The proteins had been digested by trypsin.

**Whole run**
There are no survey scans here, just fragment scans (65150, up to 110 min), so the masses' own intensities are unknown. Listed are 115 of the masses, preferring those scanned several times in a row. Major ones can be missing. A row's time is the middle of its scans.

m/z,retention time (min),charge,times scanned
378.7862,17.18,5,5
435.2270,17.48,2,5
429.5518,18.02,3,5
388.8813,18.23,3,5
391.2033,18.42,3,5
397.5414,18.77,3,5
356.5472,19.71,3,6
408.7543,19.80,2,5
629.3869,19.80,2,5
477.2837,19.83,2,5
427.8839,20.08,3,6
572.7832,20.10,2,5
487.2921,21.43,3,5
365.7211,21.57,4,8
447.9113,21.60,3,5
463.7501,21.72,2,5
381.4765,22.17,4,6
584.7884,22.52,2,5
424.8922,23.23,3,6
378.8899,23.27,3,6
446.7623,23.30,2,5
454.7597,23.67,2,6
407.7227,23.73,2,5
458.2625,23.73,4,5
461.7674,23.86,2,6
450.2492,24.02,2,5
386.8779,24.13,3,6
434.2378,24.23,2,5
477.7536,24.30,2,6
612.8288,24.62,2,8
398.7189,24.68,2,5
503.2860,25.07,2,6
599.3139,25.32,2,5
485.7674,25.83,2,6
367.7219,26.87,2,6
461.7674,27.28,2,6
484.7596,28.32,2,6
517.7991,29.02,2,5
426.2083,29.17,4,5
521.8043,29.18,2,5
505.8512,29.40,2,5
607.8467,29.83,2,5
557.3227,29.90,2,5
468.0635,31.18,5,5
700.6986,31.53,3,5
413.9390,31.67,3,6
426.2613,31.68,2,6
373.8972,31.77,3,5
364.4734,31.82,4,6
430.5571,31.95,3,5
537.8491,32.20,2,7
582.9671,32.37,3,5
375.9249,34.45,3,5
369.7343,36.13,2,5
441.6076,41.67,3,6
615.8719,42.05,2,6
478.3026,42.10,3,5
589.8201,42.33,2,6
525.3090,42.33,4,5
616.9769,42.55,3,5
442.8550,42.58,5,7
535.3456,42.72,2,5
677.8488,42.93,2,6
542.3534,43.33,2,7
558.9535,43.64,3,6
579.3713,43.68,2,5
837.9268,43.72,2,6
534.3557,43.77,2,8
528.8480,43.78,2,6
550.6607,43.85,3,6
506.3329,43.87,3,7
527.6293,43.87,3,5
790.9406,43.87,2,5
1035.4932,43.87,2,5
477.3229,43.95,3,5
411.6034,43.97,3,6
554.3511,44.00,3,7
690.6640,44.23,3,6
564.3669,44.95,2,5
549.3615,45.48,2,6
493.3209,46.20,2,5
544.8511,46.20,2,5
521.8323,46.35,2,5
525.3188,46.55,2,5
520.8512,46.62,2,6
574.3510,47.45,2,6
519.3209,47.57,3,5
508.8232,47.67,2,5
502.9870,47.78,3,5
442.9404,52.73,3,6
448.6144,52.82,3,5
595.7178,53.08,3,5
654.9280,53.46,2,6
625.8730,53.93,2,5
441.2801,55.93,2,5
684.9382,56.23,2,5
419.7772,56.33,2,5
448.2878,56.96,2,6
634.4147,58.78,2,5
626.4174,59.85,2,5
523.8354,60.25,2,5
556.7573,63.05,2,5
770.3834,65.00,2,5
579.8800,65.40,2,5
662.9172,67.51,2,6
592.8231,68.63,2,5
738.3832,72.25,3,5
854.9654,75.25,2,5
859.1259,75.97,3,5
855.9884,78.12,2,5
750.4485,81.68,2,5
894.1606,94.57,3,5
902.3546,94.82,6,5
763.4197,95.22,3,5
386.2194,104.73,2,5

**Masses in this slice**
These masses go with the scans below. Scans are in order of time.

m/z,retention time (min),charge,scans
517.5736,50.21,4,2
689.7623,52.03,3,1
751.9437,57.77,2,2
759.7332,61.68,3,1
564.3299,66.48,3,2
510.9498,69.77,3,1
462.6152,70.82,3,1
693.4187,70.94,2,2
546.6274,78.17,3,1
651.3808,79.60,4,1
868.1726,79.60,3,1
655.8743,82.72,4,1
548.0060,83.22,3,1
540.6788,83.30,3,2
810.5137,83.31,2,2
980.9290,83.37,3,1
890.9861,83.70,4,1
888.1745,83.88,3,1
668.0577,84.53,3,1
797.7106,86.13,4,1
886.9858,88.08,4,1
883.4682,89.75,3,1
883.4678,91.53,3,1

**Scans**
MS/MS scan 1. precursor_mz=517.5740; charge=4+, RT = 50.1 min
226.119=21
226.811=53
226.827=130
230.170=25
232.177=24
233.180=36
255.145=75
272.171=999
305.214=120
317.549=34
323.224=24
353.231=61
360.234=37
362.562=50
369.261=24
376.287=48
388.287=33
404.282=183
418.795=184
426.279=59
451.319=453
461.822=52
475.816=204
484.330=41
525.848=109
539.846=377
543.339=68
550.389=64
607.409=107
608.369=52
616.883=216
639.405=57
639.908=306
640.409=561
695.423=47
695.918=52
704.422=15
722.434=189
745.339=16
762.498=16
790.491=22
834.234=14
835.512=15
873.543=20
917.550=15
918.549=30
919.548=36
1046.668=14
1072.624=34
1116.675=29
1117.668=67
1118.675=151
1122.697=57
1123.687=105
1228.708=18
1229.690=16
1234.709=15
Ions assigned: y_1 (451.319), y_2 (550.389), y_3 (607.409), y_4 (722.434), y_5 (835.512), b_1 (404.282), b_2++ (418.795), b_3++ (475.816), b_4++ (539.846), b_6++ (616.883), y_4-H2O (704.422), b_6-NH3++ (608.369), a_1 (376.287), whole tag (305.214)
Match: [TMTpro]-VK[TMTpro]NQPGIN[Deamidated]GVK[TMTpro]
Match confidence: 99%

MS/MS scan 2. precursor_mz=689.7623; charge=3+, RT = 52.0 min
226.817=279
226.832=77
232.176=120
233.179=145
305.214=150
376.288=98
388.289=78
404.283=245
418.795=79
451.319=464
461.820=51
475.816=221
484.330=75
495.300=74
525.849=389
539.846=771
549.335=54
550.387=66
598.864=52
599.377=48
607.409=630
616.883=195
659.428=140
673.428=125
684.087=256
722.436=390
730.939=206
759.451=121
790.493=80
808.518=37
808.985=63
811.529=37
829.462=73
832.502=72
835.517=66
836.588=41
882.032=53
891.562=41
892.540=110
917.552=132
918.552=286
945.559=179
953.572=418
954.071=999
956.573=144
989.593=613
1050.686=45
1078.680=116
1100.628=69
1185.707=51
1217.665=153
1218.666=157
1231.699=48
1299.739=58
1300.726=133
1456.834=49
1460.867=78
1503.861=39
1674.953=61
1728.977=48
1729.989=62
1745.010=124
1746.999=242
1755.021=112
Same neutral mass as scan 1, in a different charge state, but 2 min later. Recurring here: scan 1's b_3++, b_4++, b_6++, y_1, y_2, y_3, y_4 and y_5.
Ions assigned: y_1 (451.319), y_2 (550.387), y_3 (607.409), y_4 (722.436), y_5 (835.517), y_6 (892.540), y_7 (989.593), y_7++ (495.300), y_9 (1231.699), y_10++ (832.502), b_1 (404.283), b_2 (836.588), b_2++ (418.795), b_3++ (475.816), b_4 (1078.680), b_4++ (539.846), b_6++ (616.883), b_7++ (673.428), b_8 (1460.867), b_8++ (730.939), b_9++ (759.451), b_10++ (808.985), y_8-NH3 (1100.628), a_1 (376.288), a_4 (1050.686), parent-NH3+++ (684.087), whole tag (305.214)
Match: [TMTpro]-VK[TMTpro]NQPGIN[Deamidated]GVK[TMTpro]
Match confidence: 99%

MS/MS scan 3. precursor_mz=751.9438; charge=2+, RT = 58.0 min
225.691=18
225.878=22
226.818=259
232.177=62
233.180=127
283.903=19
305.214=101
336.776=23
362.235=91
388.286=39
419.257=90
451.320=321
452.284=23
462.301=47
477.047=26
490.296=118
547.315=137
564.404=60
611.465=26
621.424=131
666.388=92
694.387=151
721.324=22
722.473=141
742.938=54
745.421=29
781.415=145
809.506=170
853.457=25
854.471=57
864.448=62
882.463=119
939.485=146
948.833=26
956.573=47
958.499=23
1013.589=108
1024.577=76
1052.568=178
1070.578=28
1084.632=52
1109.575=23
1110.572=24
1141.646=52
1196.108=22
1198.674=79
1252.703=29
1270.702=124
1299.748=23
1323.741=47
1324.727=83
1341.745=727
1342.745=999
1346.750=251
Ions assigned: y_1 (451.320), y_2 (564.404), y_3 (621.424), y_4 (722.473), y_5 (809.506), y_6 (956.573), y_7 (1013.589), y_8 (1084.632), y_9 (1141.646), b_1 (362.235), b_2 (419.257), b_3 (490.296), b_4 (547.315), b_5 (694.387), b_6 (781.415), b_7 (882.463), b_8 (939.485), b_9 (1052.568), b_7-H2O (864.448), a_3 (462.301), a_5 (666.388), a_7 (854.471), a_9 (1024.577), parent-H2O++ (742.938), whole tag (305.214)
Match: [TMTpro]-GGAGFSTGLK[TMTpro]
Match confidence: 99%

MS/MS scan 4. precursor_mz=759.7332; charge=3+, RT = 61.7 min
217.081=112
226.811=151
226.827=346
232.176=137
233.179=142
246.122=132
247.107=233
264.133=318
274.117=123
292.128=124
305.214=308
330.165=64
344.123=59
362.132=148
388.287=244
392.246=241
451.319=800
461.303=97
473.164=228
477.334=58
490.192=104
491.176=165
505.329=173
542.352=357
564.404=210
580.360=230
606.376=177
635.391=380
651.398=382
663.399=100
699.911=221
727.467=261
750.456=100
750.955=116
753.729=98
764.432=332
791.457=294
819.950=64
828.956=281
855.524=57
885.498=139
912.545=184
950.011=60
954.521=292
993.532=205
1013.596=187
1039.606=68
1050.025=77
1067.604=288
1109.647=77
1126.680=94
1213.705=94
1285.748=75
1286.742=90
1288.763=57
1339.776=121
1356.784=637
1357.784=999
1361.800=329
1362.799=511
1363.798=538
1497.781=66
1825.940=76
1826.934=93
Ions assigned: y_1 (451.319), y_2 (580.360), y_3 (651.398), y_4++ (542.352), y_5++ (635.391), y_6++ (699.911), y_7++ (764.432), y_8++ (828.956), y_9++ (885.498), y_10++ (950.011), y_11++ (993.532), b_2 (292.128), y_8-H2O++ (819.950), b_2-H2O (274.117), b_3-NH3 (362.132), b_4-H2O (490.192), b_4-NH3 (491.176), a_2 (264.133), parent-H2O+++ (753.729), int SEL (330.165), whole tag (305.214)
Match: QYSELEEEWK[TMTpro]AEK[TMTpro]
Match confidence: 99%

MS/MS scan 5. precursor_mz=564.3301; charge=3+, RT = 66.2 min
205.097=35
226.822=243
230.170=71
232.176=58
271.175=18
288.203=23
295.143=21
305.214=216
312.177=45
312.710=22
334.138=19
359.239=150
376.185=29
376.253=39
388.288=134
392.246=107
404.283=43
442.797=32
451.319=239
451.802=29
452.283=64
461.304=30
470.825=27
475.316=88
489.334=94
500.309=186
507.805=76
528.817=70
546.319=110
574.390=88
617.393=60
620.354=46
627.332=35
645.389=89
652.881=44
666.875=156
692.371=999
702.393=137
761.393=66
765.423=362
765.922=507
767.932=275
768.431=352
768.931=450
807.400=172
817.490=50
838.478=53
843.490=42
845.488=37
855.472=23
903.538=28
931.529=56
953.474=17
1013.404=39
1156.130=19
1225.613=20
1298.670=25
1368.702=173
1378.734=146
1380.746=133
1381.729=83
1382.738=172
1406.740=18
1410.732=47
Ions assigned: y_2 (288.203), y_3 (359.239), y_6 (692.371), y_7 (807.400), y_8++ (620.354), b_1 (452.283), b_2++ (442.797), b_3++ (500.309), b_4++ (528.817), b_6++ (666.875), b_7++ (702.393), y_2-NH3 (271.175), int GFE (334.138), whole tag (305.214)
Match: [TMTpro]-FK[TMTpro]N[Deamidated]GFEALR
Match confidence: 99%

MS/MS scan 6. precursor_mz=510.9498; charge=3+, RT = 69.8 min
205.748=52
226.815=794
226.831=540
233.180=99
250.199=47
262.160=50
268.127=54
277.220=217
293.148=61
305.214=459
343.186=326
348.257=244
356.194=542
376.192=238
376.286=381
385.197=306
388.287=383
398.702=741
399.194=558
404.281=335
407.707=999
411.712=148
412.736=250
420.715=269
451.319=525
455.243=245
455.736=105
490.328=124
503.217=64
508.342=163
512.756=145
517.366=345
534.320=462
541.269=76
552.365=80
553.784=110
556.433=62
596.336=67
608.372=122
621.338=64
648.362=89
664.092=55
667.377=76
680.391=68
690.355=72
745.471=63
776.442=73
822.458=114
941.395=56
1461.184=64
Ions assigned: none
Match: no confident match

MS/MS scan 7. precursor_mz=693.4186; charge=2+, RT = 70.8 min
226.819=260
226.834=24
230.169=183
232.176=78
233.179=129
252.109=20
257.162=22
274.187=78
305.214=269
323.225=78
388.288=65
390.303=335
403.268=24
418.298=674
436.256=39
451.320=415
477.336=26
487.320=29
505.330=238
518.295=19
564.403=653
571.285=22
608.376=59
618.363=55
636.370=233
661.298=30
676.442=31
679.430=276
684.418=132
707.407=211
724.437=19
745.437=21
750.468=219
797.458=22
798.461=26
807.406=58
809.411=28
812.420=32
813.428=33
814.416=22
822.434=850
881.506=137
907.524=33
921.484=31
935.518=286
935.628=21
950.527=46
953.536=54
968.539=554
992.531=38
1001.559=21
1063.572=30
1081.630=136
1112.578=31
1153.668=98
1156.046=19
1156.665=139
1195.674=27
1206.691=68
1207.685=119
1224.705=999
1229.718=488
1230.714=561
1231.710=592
Ions assigned: y_1 (451.320), y_2 (564.403), y_3 (679.430), y_4 (750.468), y_5 (881.506), y_6 (968.539), b_1 (418.298), b_2 (505.330), b_3 (636.370), b_4 (707.407), b_5 (822.434), b_6 (935.518), y_6-H2O (950.527), b_2-H2O (487.320), b_3-H2O (618.363), a_1 (390.303), a_2 (477.336), a_3 (608.376), a_6 (907.524), parent-H2O++ (684.418), whole tag (305.214)
Match: [TMTpro]-ISMADLK[TMTpro]
Match confidence: 99%

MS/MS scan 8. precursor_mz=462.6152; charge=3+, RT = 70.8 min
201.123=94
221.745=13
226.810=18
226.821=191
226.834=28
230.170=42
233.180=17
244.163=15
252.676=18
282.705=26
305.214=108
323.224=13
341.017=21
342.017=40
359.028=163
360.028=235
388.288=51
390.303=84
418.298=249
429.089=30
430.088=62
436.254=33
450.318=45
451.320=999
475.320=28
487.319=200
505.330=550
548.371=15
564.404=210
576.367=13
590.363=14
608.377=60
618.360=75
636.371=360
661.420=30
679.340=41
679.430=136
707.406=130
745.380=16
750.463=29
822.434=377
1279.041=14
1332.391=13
The same neutral mass as scan 7, in a different charge state and at about the same time. The peaks in common include scan 7's b_2, b_3, b_4, b_5, y_1, y_2, y_3 and y_4.
Ions assigned: y_1 (451.320), y_2 (564.404), y_2++ (282.705), y_3 (679.430), y_4 (750.463), b_1 (418.298), b_2 (505.330), b_3 (636.371), b_4 (707.406), b_5 (822.434), y_3-H2O (661.420), b_2-H2O (487.319), b_3-H2O (618.360), a_1 (390.303), a_3 (608.377), whole tag (305.214)
Match: [TMTpro]-ISMADLK[TMTpro]
Match confidence: 99%

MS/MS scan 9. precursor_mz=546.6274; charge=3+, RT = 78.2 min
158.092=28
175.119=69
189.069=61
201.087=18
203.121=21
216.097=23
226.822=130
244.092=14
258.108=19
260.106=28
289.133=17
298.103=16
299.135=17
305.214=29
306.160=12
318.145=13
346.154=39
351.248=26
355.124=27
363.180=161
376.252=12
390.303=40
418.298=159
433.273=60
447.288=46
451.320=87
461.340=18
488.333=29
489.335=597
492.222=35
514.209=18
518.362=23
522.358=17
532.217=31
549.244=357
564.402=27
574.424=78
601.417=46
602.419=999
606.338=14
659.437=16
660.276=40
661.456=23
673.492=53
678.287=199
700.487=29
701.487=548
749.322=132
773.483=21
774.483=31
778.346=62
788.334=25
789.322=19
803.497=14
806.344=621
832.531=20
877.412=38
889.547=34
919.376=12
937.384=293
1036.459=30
Ions assigned: y_1 (175.119), y_2 (306.160), y_3 (363.180), y_4 (492.222), y_5 (549.244), y_6 (678.287), y_7 (749.322), y_8 (806.344), y_9 (937.384), y_10 (1036.459), b_1 (418.298), b_2 (489.335), b_3 (602.419), b_4 (701.487), b_5 (832.531), b_6 (889.547), y_1-NH3 (158.092), y_2-NH3 (289.133), y_3-NH3 (346.154), y_5-NH3 (532.217), y_6-H2O (660.276), y_8-H2O (788.334), y_8-NH3 (789.322), y_9-H2O (919.376), a_1 (390.303), a_2 (461.340), a_3 (574.424), a_4 (673.492), int MG (189.069), int AE (201.087), int GEG (244.092), int GAE (258.108), int MGA (260.106), whole tag (305.214)
Match: [TMTpro]-LALVMGAEGEGMR
Match confidence: 99%

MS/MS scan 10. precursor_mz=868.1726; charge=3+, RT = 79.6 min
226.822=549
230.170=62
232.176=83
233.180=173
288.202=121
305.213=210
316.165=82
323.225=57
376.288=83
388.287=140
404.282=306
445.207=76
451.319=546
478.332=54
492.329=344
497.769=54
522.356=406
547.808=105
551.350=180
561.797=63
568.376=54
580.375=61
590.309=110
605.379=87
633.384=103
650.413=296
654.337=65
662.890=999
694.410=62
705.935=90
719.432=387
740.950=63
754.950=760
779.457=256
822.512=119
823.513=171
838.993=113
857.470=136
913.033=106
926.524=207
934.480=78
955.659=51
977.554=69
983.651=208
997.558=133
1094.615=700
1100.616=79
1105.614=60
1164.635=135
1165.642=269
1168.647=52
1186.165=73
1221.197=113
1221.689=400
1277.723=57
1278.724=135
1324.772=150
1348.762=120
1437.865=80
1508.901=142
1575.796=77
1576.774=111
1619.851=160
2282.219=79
Ions assigned: y_1 (451.319), y_2 (522.356), y_3 (650.413), y_4 (779.457), y_5 (926.524), y_6 (997.558), y_7 (1094.615), y_7++ (547.808), y_8 (1165.642), y_9 (1278.724), y_12 (1619.851), b_1 (404.282), b_2 (551.350), b_3 (983.651), b_3++ (492.329), b_5++ (605.379), b_6 (1324.772), b_6++ (662.890), b_7 (1437.865), b_7++ (719.432), b_8 (1508.901), b_8++ (754.950), b_10++ (838.993), y_3-NH3 (633.384), a_1 (376.288), a_3 (955.659), int PAF (316.165), int PAFE (445.207), int FK[TMTpro] (580.375), whole tag (305.213)
Match: [TMTpro]-VFK[TMTpro]PEDIAPAFEQAK[TMTpro]
Match confidence: 99%

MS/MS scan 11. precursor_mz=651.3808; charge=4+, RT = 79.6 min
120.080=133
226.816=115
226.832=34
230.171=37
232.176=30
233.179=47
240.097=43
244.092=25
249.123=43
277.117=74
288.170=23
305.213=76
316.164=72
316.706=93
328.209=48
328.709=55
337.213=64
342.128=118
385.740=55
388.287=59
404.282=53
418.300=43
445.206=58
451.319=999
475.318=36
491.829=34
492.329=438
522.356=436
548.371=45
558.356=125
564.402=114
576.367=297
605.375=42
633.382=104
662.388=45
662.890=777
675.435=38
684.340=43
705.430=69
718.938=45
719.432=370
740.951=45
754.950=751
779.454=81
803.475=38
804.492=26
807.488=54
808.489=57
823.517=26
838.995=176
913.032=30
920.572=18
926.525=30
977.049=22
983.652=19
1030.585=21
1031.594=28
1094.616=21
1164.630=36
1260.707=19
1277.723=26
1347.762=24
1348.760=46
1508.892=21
The same neutral mass as scan 10, in a different charge state and at about the same time. Recurring here: that scan's b_8, b_8++, b_10++, y_1, y_2, y_4, y_5 and y_7.
Ions assigned: y_1 (451.319), y_2 (522.356), y_4 (779.454), y_5 (926.525), y_7 (1094.616), b_1 (404.282), b_3 (983.652), b_3++ (492.329), b_5++ (605.375), b_6++ (662.890), b_7++ (719.432), b_8 (1508.892), b_8++ (754.950), b_9++ (803.475), b_10++ (838.995), b_12++ (977.049), y_3-NH3 (633.382), int FE-CO (249.123), int FE (277.117), int PAF (316.164), int PED (342.128), int PAFE (445.206), Imm-F (120.080), whole tag (305.213)
Match: [TMTpro]-VFK[TMTpro]PEDIAPAFEQAK[TMTpro]
Match confidence: 99%
Probably co-isolated: [TMTpro]-LGTPPPYLDQLK[TMTpro] [z=3] - b_2 (475.318), y_2 (564.402), b_3 (576.367), y_4 (807.488), y_5 (920.572), b_7 (1030.585)

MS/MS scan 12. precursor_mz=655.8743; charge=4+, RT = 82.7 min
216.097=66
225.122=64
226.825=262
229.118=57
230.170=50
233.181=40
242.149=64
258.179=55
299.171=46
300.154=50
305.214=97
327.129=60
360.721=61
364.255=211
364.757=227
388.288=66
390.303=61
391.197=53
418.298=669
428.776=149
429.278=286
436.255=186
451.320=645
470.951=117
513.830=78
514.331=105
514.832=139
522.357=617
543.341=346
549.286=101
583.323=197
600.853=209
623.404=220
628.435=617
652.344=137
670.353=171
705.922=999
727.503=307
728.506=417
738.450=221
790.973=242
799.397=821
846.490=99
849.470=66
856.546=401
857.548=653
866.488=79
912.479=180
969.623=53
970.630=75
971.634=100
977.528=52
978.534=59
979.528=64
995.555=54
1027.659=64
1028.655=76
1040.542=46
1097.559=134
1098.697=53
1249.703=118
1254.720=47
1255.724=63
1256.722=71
Ions assigned: y_6++ (543.341), y_7++ (600.853), y_9++ (705.922), y_9+++ (470.951), y_11++ (790.973), b_1 (436.255), b_2 (583.323), b_3 (670.353), b_4 (799.397), b_5 (912.479), b_6 (1040.542), b_7 (1097.559), y_12-NH3++ (846.490), b_3-H2O (652.344), int LQG (299.171), whole tag (305.214)
Match: [TMTpro]-MFSELQGLPIDHELVK[TMTpro]R
Match confidence: 99%

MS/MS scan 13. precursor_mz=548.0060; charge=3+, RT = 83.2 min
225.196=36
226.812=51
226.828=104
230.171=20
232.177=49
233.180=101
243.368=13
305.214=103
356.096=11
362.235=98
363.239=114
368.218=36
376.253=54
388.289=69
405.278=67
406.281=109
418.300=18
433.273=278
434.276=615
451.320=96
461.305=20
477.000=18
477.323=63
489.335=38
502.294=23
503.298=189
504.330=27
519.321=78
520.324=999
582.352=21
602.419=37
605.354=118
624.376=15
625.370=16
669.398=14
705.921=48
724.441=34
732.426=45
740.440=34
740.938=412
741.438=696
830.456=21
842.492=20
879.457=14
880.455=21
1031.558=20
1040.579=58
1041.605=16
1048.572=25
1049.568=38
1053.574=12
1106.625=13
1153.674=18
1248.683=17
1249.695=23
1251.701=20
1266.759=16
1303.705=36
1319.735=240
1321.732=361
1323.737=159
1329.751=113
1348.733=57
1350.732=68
Ions assigned: none
Match: no confident match

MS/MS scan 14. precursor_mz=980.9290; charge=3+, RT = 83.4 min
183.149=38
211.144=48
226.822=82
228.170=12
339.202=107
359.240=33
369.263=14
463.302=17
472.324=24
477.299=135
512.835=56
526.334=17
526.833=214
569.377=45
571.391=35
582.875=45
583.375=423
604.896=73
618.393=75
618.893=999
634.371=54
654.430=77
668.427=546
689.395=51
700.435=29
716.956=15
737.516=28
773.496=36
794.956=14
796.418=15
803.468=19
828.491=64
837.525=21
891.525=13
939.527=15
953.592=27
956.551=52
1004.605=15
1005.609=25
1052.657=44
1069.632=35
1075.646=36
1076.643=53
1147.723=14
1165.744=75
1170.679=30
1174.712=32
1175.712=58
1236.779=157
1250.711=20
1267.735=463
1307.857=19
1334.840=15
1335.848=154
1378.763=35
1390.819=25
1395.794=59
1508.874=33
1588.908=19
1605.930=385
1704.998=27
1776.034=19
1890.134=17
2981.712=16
Ions assigned: y_3 (359.240), y_4 (472.324), y_5 (571.391), y_6 (700.435), y_7 (828.491), y_8 (956.551), y_9 (1069.632), y_10 (1170.679), y_11 (1267.735), y_11++ (634.371), y_12 (1395.794), y_13 (1508.874), y_14 (1605.930), y_14++ (803.468), y_15 (1704.998), y_16 (1776.034), b_1 (737.516), b_1++ (369.263), b_3 (953.592), b_3++ (477.299), b_4 (1052.657), b_4++ (526.833), b_5 (1165.744), b_5++ (583.375), b_6 (1236.779), b_6++ (618.893), b_7 (1335.848), b_7++ (668.427), b_8++ (716.956), b_9++ (773.496), b_10++ (837.525), y_8-NH3 (939.527), y_11-NH3 (1250.711), y_12-NH3 (1378.763), y_12-H2O++ (689.395), y_14-NH3 (1588.908), y_14-NH3++ (794.956), b_5-H2O (1147.723), a_7 (1307.857), int PL-CO (183.149), int PL (211.144), int PLQ (339.202)
Match: [TMTpro]-K[TMTpro]SEVLAVPLQPTLQQEVILAR
Match confidence: 99%

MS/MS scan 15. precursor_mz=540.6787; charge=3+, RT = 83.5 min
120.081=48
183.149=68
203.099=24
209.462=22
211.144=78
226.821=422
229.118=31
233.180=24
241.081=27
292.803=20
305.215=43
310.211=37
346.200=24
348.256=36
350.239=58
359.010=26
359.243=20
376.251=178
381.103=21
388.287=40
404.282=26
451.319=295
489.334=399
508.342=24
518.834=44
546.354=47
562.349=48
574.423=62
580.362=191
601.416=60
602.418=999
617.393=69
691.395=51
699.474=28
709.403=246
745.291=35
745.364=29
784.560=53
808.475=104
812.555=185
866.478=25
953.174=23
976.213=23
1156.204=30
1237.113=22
Ions assigned: y_1 (451.319), y_2 (580.362), y_3 (709.403), y_4 (808.475), b_1 (376.251), b_2 (489.334), b_3 (602.418), b_4 (699.474), b_5 (812.555), y_2-H2O (562.349), y_3-H2O (691.395), y_3-H2O++ (346.200), a_1 (348.256), a_3 (574.423), a_5 (784.560), int LP-CO (183.149), int LP (211.144), int VE (229.118), int PLV (310.211), whole tag (305.215)
Match: [TMTpro]-ALLPLVEEK[TMTpro]
Match confidence: 99%

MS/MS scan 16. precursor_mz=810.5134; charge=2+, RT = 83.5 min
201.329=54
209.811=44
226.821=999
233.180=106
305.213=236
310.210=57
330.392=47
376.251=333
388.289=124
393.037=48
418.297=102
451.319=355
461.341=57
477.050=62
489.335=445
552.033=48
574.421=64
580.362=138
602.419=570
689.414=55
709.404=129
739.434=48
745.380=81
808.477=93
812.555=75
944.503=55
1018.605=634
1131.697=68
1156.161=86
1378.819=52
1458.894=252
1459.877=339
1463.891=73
The same neutral mass as scan 15, at another charge and at about the same time. Shared peaks include scan 15's b_1, b_2, b_3, b_5, y_1, y_2, y_3 and y_4.
Ions assigned: y_1 (451.319), y_2 (580.362), y_3 (709.404), y_4 (808.477), y_6 (1018.605), y_7 (1131.697), b_1 (376.251), b_2 (489.335), b_3 (602.419), b_5 (812.555), a_2 (461.341), a_3 (574.421), int PLV (310.210), whole tag (305.213)
Match: [TMTpro]-ALLPLVEEK[TMTpro]
Match confidence: 99%

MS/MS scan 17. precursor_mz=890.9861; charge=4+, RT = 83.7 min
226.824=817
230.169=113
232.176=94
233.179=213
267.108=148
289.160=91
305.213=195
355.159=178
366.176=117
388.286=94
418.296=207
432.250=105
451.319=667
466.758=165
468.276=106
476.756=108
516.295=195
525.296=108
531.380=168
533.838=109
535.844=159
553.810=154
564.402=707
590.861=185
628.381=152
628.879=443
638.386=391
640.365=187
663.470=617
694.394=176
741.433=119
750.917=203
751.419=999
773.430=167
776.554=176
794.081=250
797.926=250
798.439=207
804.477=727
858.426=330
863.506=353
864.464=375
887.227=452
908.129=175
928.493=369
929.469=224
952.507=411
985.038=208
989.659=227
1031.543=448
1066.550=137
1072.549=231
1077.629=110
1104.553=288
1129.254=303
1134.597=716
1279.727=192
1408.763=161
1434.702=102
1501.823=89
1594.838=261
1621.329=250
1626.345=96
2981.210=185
Ions assigned: y_1 (451.319), y_2 (564.402), y_3 (663.470), y_4 (776.554), y_6 (989.659), y_8++ (628.381), b_4++ (533.838), b_5++ (590.861), b_8++ (773.430), whole tag (305.213)
Match: [TMTpro]-SK[TMTpro]LENM[Oxidation]FANMTEGEVHEVNIVLK[TMTpro]
Match confidence: 85%

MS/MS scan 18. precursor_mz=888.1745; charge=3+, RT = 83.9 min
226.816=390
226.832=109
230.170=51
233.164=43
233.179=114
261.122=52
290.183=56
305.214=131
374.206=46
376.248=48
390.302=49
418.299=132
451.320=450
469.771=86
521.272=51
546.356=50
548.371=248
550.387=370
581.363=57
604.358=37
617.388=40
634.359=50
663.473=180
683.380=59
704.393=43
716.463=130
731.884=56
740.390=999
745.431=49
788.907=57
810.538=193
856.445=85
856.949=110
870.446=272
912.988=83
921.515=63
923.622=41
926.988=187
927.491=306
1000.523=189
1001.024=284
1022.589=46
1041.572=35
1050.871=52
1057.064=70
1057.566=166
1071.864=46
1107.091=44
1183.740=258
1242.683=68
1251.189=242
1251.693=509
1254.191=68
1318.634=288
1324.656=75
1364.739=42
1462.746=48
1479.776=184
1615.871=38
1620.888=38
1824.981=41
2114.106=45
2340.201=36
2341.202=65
Ions assigned: y_1 (451.320), y_2 (550.387), y_3 (663.473), y_4 (810.538), y_5 (923.622), y_7 (1183.740), y_15++ (1041.572), b_1 (418.299), b_2 (581.363), b_5++ (469.771), b_9 (1364.739), b_10 (1479.776), b_10++ (740.390), b_11++ (788.907), b_12++ (870.446), b_13++ (926.988), b_14++ (1000.523), b_15++ (1057.064), b_5-NH3 (921.515), b_10-NH3 (1462.746), b_10-NH3++ (731.884), a_1 (390.302), int PY (261.122), int PYI (374.206), int PYIF (521.272), int PYIFI (634.359), whole tag (305.214), b_13++ M+1 (927.491), b_14++ M+1 (1001.024), b_15++ M+1 (1057.566)
Match: [TMTpro]-LYSNRPTVEDPYIFIVK[TMTpro]
Match confidence: 99%

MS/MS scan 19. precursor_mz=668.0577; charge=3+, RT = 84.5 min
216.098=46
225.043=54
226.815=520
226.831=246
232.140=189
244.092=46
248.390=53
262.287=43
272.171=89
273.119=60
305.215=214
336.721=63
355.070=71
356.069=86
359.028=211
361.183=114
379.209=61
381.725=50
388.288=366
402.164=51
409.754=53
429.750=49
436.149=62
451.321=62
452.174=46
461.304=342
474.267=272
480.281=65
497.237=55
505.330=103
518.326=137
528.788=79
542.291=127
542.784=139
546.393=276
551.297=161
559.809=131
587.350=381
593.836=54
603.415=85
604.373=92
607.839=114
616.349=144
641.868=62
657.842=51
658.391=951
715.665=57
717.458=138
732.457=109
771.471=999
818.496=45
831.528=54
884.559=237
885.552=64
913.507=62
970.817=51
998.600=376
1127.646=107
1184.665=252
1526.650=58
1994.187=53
Ions assigned: y_2 (232.140), y_3 (361.183), y_4 (474.267), y_5 (587.350), y_6 (658.391), y_7 (771.471), y_8 (884.559), y_9 (998.600), y_10 (1127.646), y_11 (1184.665), b_2 (546.393), b_3 (603.415), b_4 (717.458), b_5 (818.496), b_5++ (409.754), b_8++ (559.809), b_9++ (616.349), b_6-NH3++ (429.750), b_8-NH3++ (551.297), b_9-NH3++ (607.839), int NT (216.098), int EN (244.092), int GNT (273.119), int NTGE (402.164), int K[TMTpro]GN (604.373), whole tag (305.215)
Match: LK[TMTpro]GNTGENLLALLEGR
Match confidence: 99%

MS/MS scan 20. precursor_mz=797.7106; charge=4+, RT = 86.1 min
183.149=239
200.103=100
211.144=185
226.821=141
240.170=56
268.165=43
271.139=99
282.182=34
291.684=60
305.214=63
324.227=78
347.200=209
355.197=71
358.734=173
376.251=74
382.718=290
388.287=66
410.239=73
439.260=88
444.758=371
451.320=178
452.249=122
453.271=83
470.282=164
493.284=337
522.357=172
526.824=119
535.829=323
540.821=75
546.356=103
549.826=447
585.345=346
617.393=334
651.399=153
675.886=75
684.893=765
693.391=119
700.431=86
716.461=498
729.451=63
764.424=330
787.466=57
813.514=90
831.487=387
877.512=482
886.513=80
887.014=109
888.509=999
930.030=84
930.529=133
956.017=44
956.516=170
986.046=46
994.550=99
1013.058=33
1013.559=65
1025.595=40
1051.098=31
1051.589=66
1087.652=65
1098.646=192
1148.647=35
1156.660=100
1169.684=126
Ions assigned: y_1 (451.320), y_2 (522.357), y_3 (651.399), y_6 (1025.595), y_7++ (729.451), y_11++ (886.513), y_12++ (930.030), y_13++ (994.550), y_14++ (1051.098), b_1 (452.249), b_3 (693.391), b_4 (764.424), b_5 (877.512), b_7 (1087.652), y_13-NH3++ (986.046), b_4-CH4SO (700.431), b_5-CH4SO (813.514), int GAA (200.103), int ALP (282.182), int LPL (324.227), int QALP (410.239), int PLIE (453.271), whole tag (305.214), y_11++ M+1 (887.014), y_12++ M+1 (930.529)
Match: [TMTpro]-M[Oxidation]LQALPLIESGAADK[TMTpro]FNLEAK[TMTpro]
Match confidence: 99%

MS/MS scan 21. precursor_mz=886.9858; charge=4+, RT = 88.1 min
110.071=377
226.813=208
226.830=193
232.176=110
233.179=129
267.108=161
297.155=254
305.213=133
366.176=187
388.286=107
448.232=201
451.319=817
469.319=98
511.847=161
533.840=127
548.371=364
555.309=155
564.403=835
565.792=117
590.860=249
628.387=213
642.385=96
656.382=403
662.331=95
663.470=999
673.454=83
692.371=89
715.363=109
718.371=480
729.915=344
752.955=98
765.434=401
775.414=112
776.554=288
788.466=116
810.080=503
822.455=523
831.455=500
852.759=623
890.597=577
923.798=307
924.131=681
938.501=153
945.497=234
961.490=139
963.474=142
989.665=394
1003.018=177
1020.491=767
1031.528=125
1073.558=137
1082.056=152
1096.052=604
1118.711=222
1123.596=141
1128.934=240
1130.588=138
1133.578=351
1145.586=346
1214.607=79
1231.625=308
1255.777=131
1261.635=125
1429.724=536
Relative to scan 17, this peptide measures about 16.00 Da lighter. Shared peaks include that scan's b_4++, b_5++, y_1, y_2, y_3, y_4, y_6 and y_8++. Shifted by that mass, divided by the ion's charge: scan 17's b_8++ to 765.434.
Ions assigned: y_1 (451.319), y_2 (564.403), y_3 (663.470), y_4 (776.554), y_5 (890.597), y_6 (989.665), y_7 (1118.711), y_8 (1255.777), y_8++ (628.387), b_3++ (469.319), b_4++ (533.840), b_5++ (590.860), b_6++ (656.382), b_7++ (729.915), b_8++ (765.434), b_9++ (822.455), b_11++ (938.501), b_12++ (1003.018), b_13++ (1031.528), b_14++ (1096.052), b_15++ (1145.586), b_17+++ (852.759), b_19+++ (923.798), b_20+++ (961.490), y_19-NH3++ (1231.625), int HE (267.108), int EVH (366.176), Imm-H (110.071), whole tag (305.213), b_19+++ M+1 (924.131)
Match: [TMTpro]-SK[TMTpro]LENMFANMTEGEVHEVNIVLK[TMTpro]
Match confidence: 99%
Probably co-isolated: [TMTpro]-SYYINQGTPAQLGGMLVDMAAR [z=3] - y_4 (448.232), b_2 (555.309), y_6 (662.331), b_3 (718.371), y_7 (775.414), b_4 (831.455), b_5 (945.497), y_9 (963.474), y_10 (1020.491), b_6 (1073.558), y_11 (1133.578), y_12 (1261.635), y_14 (1429.724)

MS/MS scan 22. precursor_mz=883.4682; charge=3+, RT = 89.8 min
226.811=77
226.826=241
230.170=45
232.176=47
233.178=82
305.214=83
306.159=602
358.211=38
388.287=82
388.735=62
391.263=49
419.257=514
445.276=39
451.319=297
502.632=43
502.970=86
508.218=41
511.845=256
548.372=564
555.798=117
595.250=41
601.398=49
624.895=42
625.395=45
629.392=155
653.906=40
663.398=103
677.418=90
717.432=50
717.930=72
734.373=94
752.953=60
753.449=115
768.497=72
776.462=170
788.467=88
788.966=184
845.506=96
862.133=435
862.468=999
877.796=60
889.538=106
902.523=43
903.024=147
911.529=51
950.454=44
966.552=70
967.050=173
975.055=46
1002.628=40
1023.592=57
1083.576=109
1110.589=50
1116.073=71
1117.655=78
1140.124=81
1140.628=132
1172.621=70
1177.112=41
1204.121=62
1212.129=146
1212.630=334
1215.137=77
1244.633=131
Ions assigned: y_2 (306.159), y_4 (508.218), y_5 (595.250), b_1 (419.257), b_3 (629.392), b_4 (776.462), b_5 (889.538), b_6 (1002.628), b_7 (1117.655), y_7-CH4SO (1110.589), a_1 (391.263), a_3 (601.398), parent-CH4SO+++ (862.133), parent-NH3+++ (877.796), int PLF (358.211), whole tag (305.214), parent-CH4SO+++ M+1 (862.468)
Match: [TMTpro]-NPLFLLDEIDK[TMTpro]M[Oxidation]SSDMR
Match confidence: 99%

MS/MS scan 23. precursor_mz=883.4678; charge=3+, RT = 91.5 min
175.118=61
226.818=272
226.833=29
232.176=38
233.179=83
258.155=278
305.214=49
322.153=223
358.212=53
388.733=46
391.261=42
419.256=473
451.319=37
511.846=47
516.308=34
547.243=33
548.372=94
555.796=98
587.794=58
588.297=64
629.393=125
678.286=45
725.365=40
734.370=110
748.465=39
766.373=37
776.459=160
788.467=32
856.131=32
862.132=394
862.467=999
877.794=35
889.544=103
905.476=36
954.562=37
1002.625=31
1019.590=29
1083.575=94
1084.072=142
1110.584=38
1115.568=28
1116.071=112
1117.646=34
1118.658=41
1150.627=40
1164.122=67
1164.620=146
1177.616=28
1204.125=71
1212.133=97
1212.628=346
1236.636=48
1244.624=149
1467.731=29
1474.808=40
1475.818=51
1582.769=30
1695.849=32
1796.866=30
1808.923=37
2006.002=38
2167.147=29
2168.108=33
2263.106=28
Same precursor as scan 22, but 2 min later. A modification may sit on another residue here, which would move the fragments between the two sites. The peaks in common include that scan's b_1, b_3, b_4, b_5, b_6 and b_7.
Ions assigned: y_1 (175.118), y_2 (322.153), y_7++ (587.794), y_10++ (766.373), y_16++ (1115.568), b_1 (419.256), b_2 (516.308), b_3 (629.393), b_4 (776.459), b_5 (889.544), b_6 (1002.625), b_7 (1117.646), b_10 (1474.808), b_15++ (1164.122), y_2-CH4SO (258.155), y_5-CH4SO (547.243), y_6-CH4SO (678.286), y_7-CH4SO (1110.584), y_7-CH4SO++ (555.796), y_10-CH4SO (1467.731), y_10-CH4SO++ (734.370), y_11-CH4SO (1582.769), y_12-CH4SO (1695.849), y_13-CH4SO (1808.923), y_16-CH4SO++ (1083.575), a_1 (391.261), a_4 (748.465), parent-CH4SO+++ (862.132), parent-NH3+++ (877.794), int PLF (358.212), whole tag (305.214), y_7++ M+1 (588.297), parent-CH4SO+++ M+1 (862.467), y_16-CH4SO++ M+1 (1084.072), b_7 M+1 (1118.658), b_15++ M+1 (1164.620), b_10 M+1 (1475.818)
Match: [TMTpro]-NPLFLLDEIDK[TMTpro]MSSDM[Oxidation]R
Match confidence: 99%

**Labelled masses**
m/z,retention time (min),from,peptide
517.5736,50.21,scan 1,[TMTpro]-VK[TMTpro]NQPGIN[Deamidated]GVK[TMTpro]
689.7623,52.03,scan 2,[TMTpro]-VK[TMTpro]NQPGIN[Deamidated]GVK[TMTpro]
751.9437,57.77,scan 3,[TMTpro]-GGAGFSTGLK[TMTpro]
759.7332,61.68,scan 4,QYSELEEEWK[TMTpro]AEK[TMTpro]
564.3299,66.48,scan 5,[TMTpro]-FK[TMTpro]N[Deamidated]GFEALR
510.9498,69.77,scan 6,no label
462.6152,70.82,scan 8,[TMTpro]-ISMADLK[TMTpro]
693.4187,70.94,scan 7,[TMTpro]-ISMADLK[TMTpro]
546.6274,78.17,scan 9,[TMTpro]-LALVMGAEGEGMR
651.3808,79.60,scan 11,[TMTpro]-VFK[TMTpro]PEDIAPAFEQAK[TMTpro]
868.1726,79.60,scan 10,[TMTpro]-VFK[TMTpro]PEDIAPAFEQAK[TMTpro]
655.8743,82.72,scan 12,[TMTpro]-MFSELQGLPIDHELVK[TMTpro]R
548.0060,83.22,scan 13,no label
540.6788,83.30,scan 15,[TMTpro]-ALLPLVEEK[TMTpro]
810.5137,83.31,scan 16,[TMTpro]-ALLPLVEEK[TMTpro]
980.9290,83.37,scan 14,[TMTpro]-K[TMTpro]SEVLAVPLQPTLQQEVILAR
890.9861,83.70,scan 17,[TMTpro]-SK[TMTpro]LENM[Oxidation]FANMTEGEVHEVNIVLK[TMTpro]
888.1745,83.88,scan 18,[TMTpro]-LYSNRPTVEDPYIFIVK[TMTpro]
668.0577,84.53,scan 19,LK[TMTpro]GNTGENLLALLEGR
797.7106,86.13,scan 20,[TMTpro]-M[Oxidation]LQALPLIESGAADK[TMTpro]FNLEAK[TMTpro]
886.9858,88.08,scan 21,[TMTpro]-SK[TMTpro]LENMFANMTEGEVHEVNIVLK[TMTpro]
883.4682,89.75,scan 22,[TMTpro]-NPLFLLDEIDK[TMTpro]M[Oxidation]SSDMR
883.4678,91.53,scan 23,[TMTpro]-NPLFLLDEIDK[TMTpro]MSSDM[Oxidation]R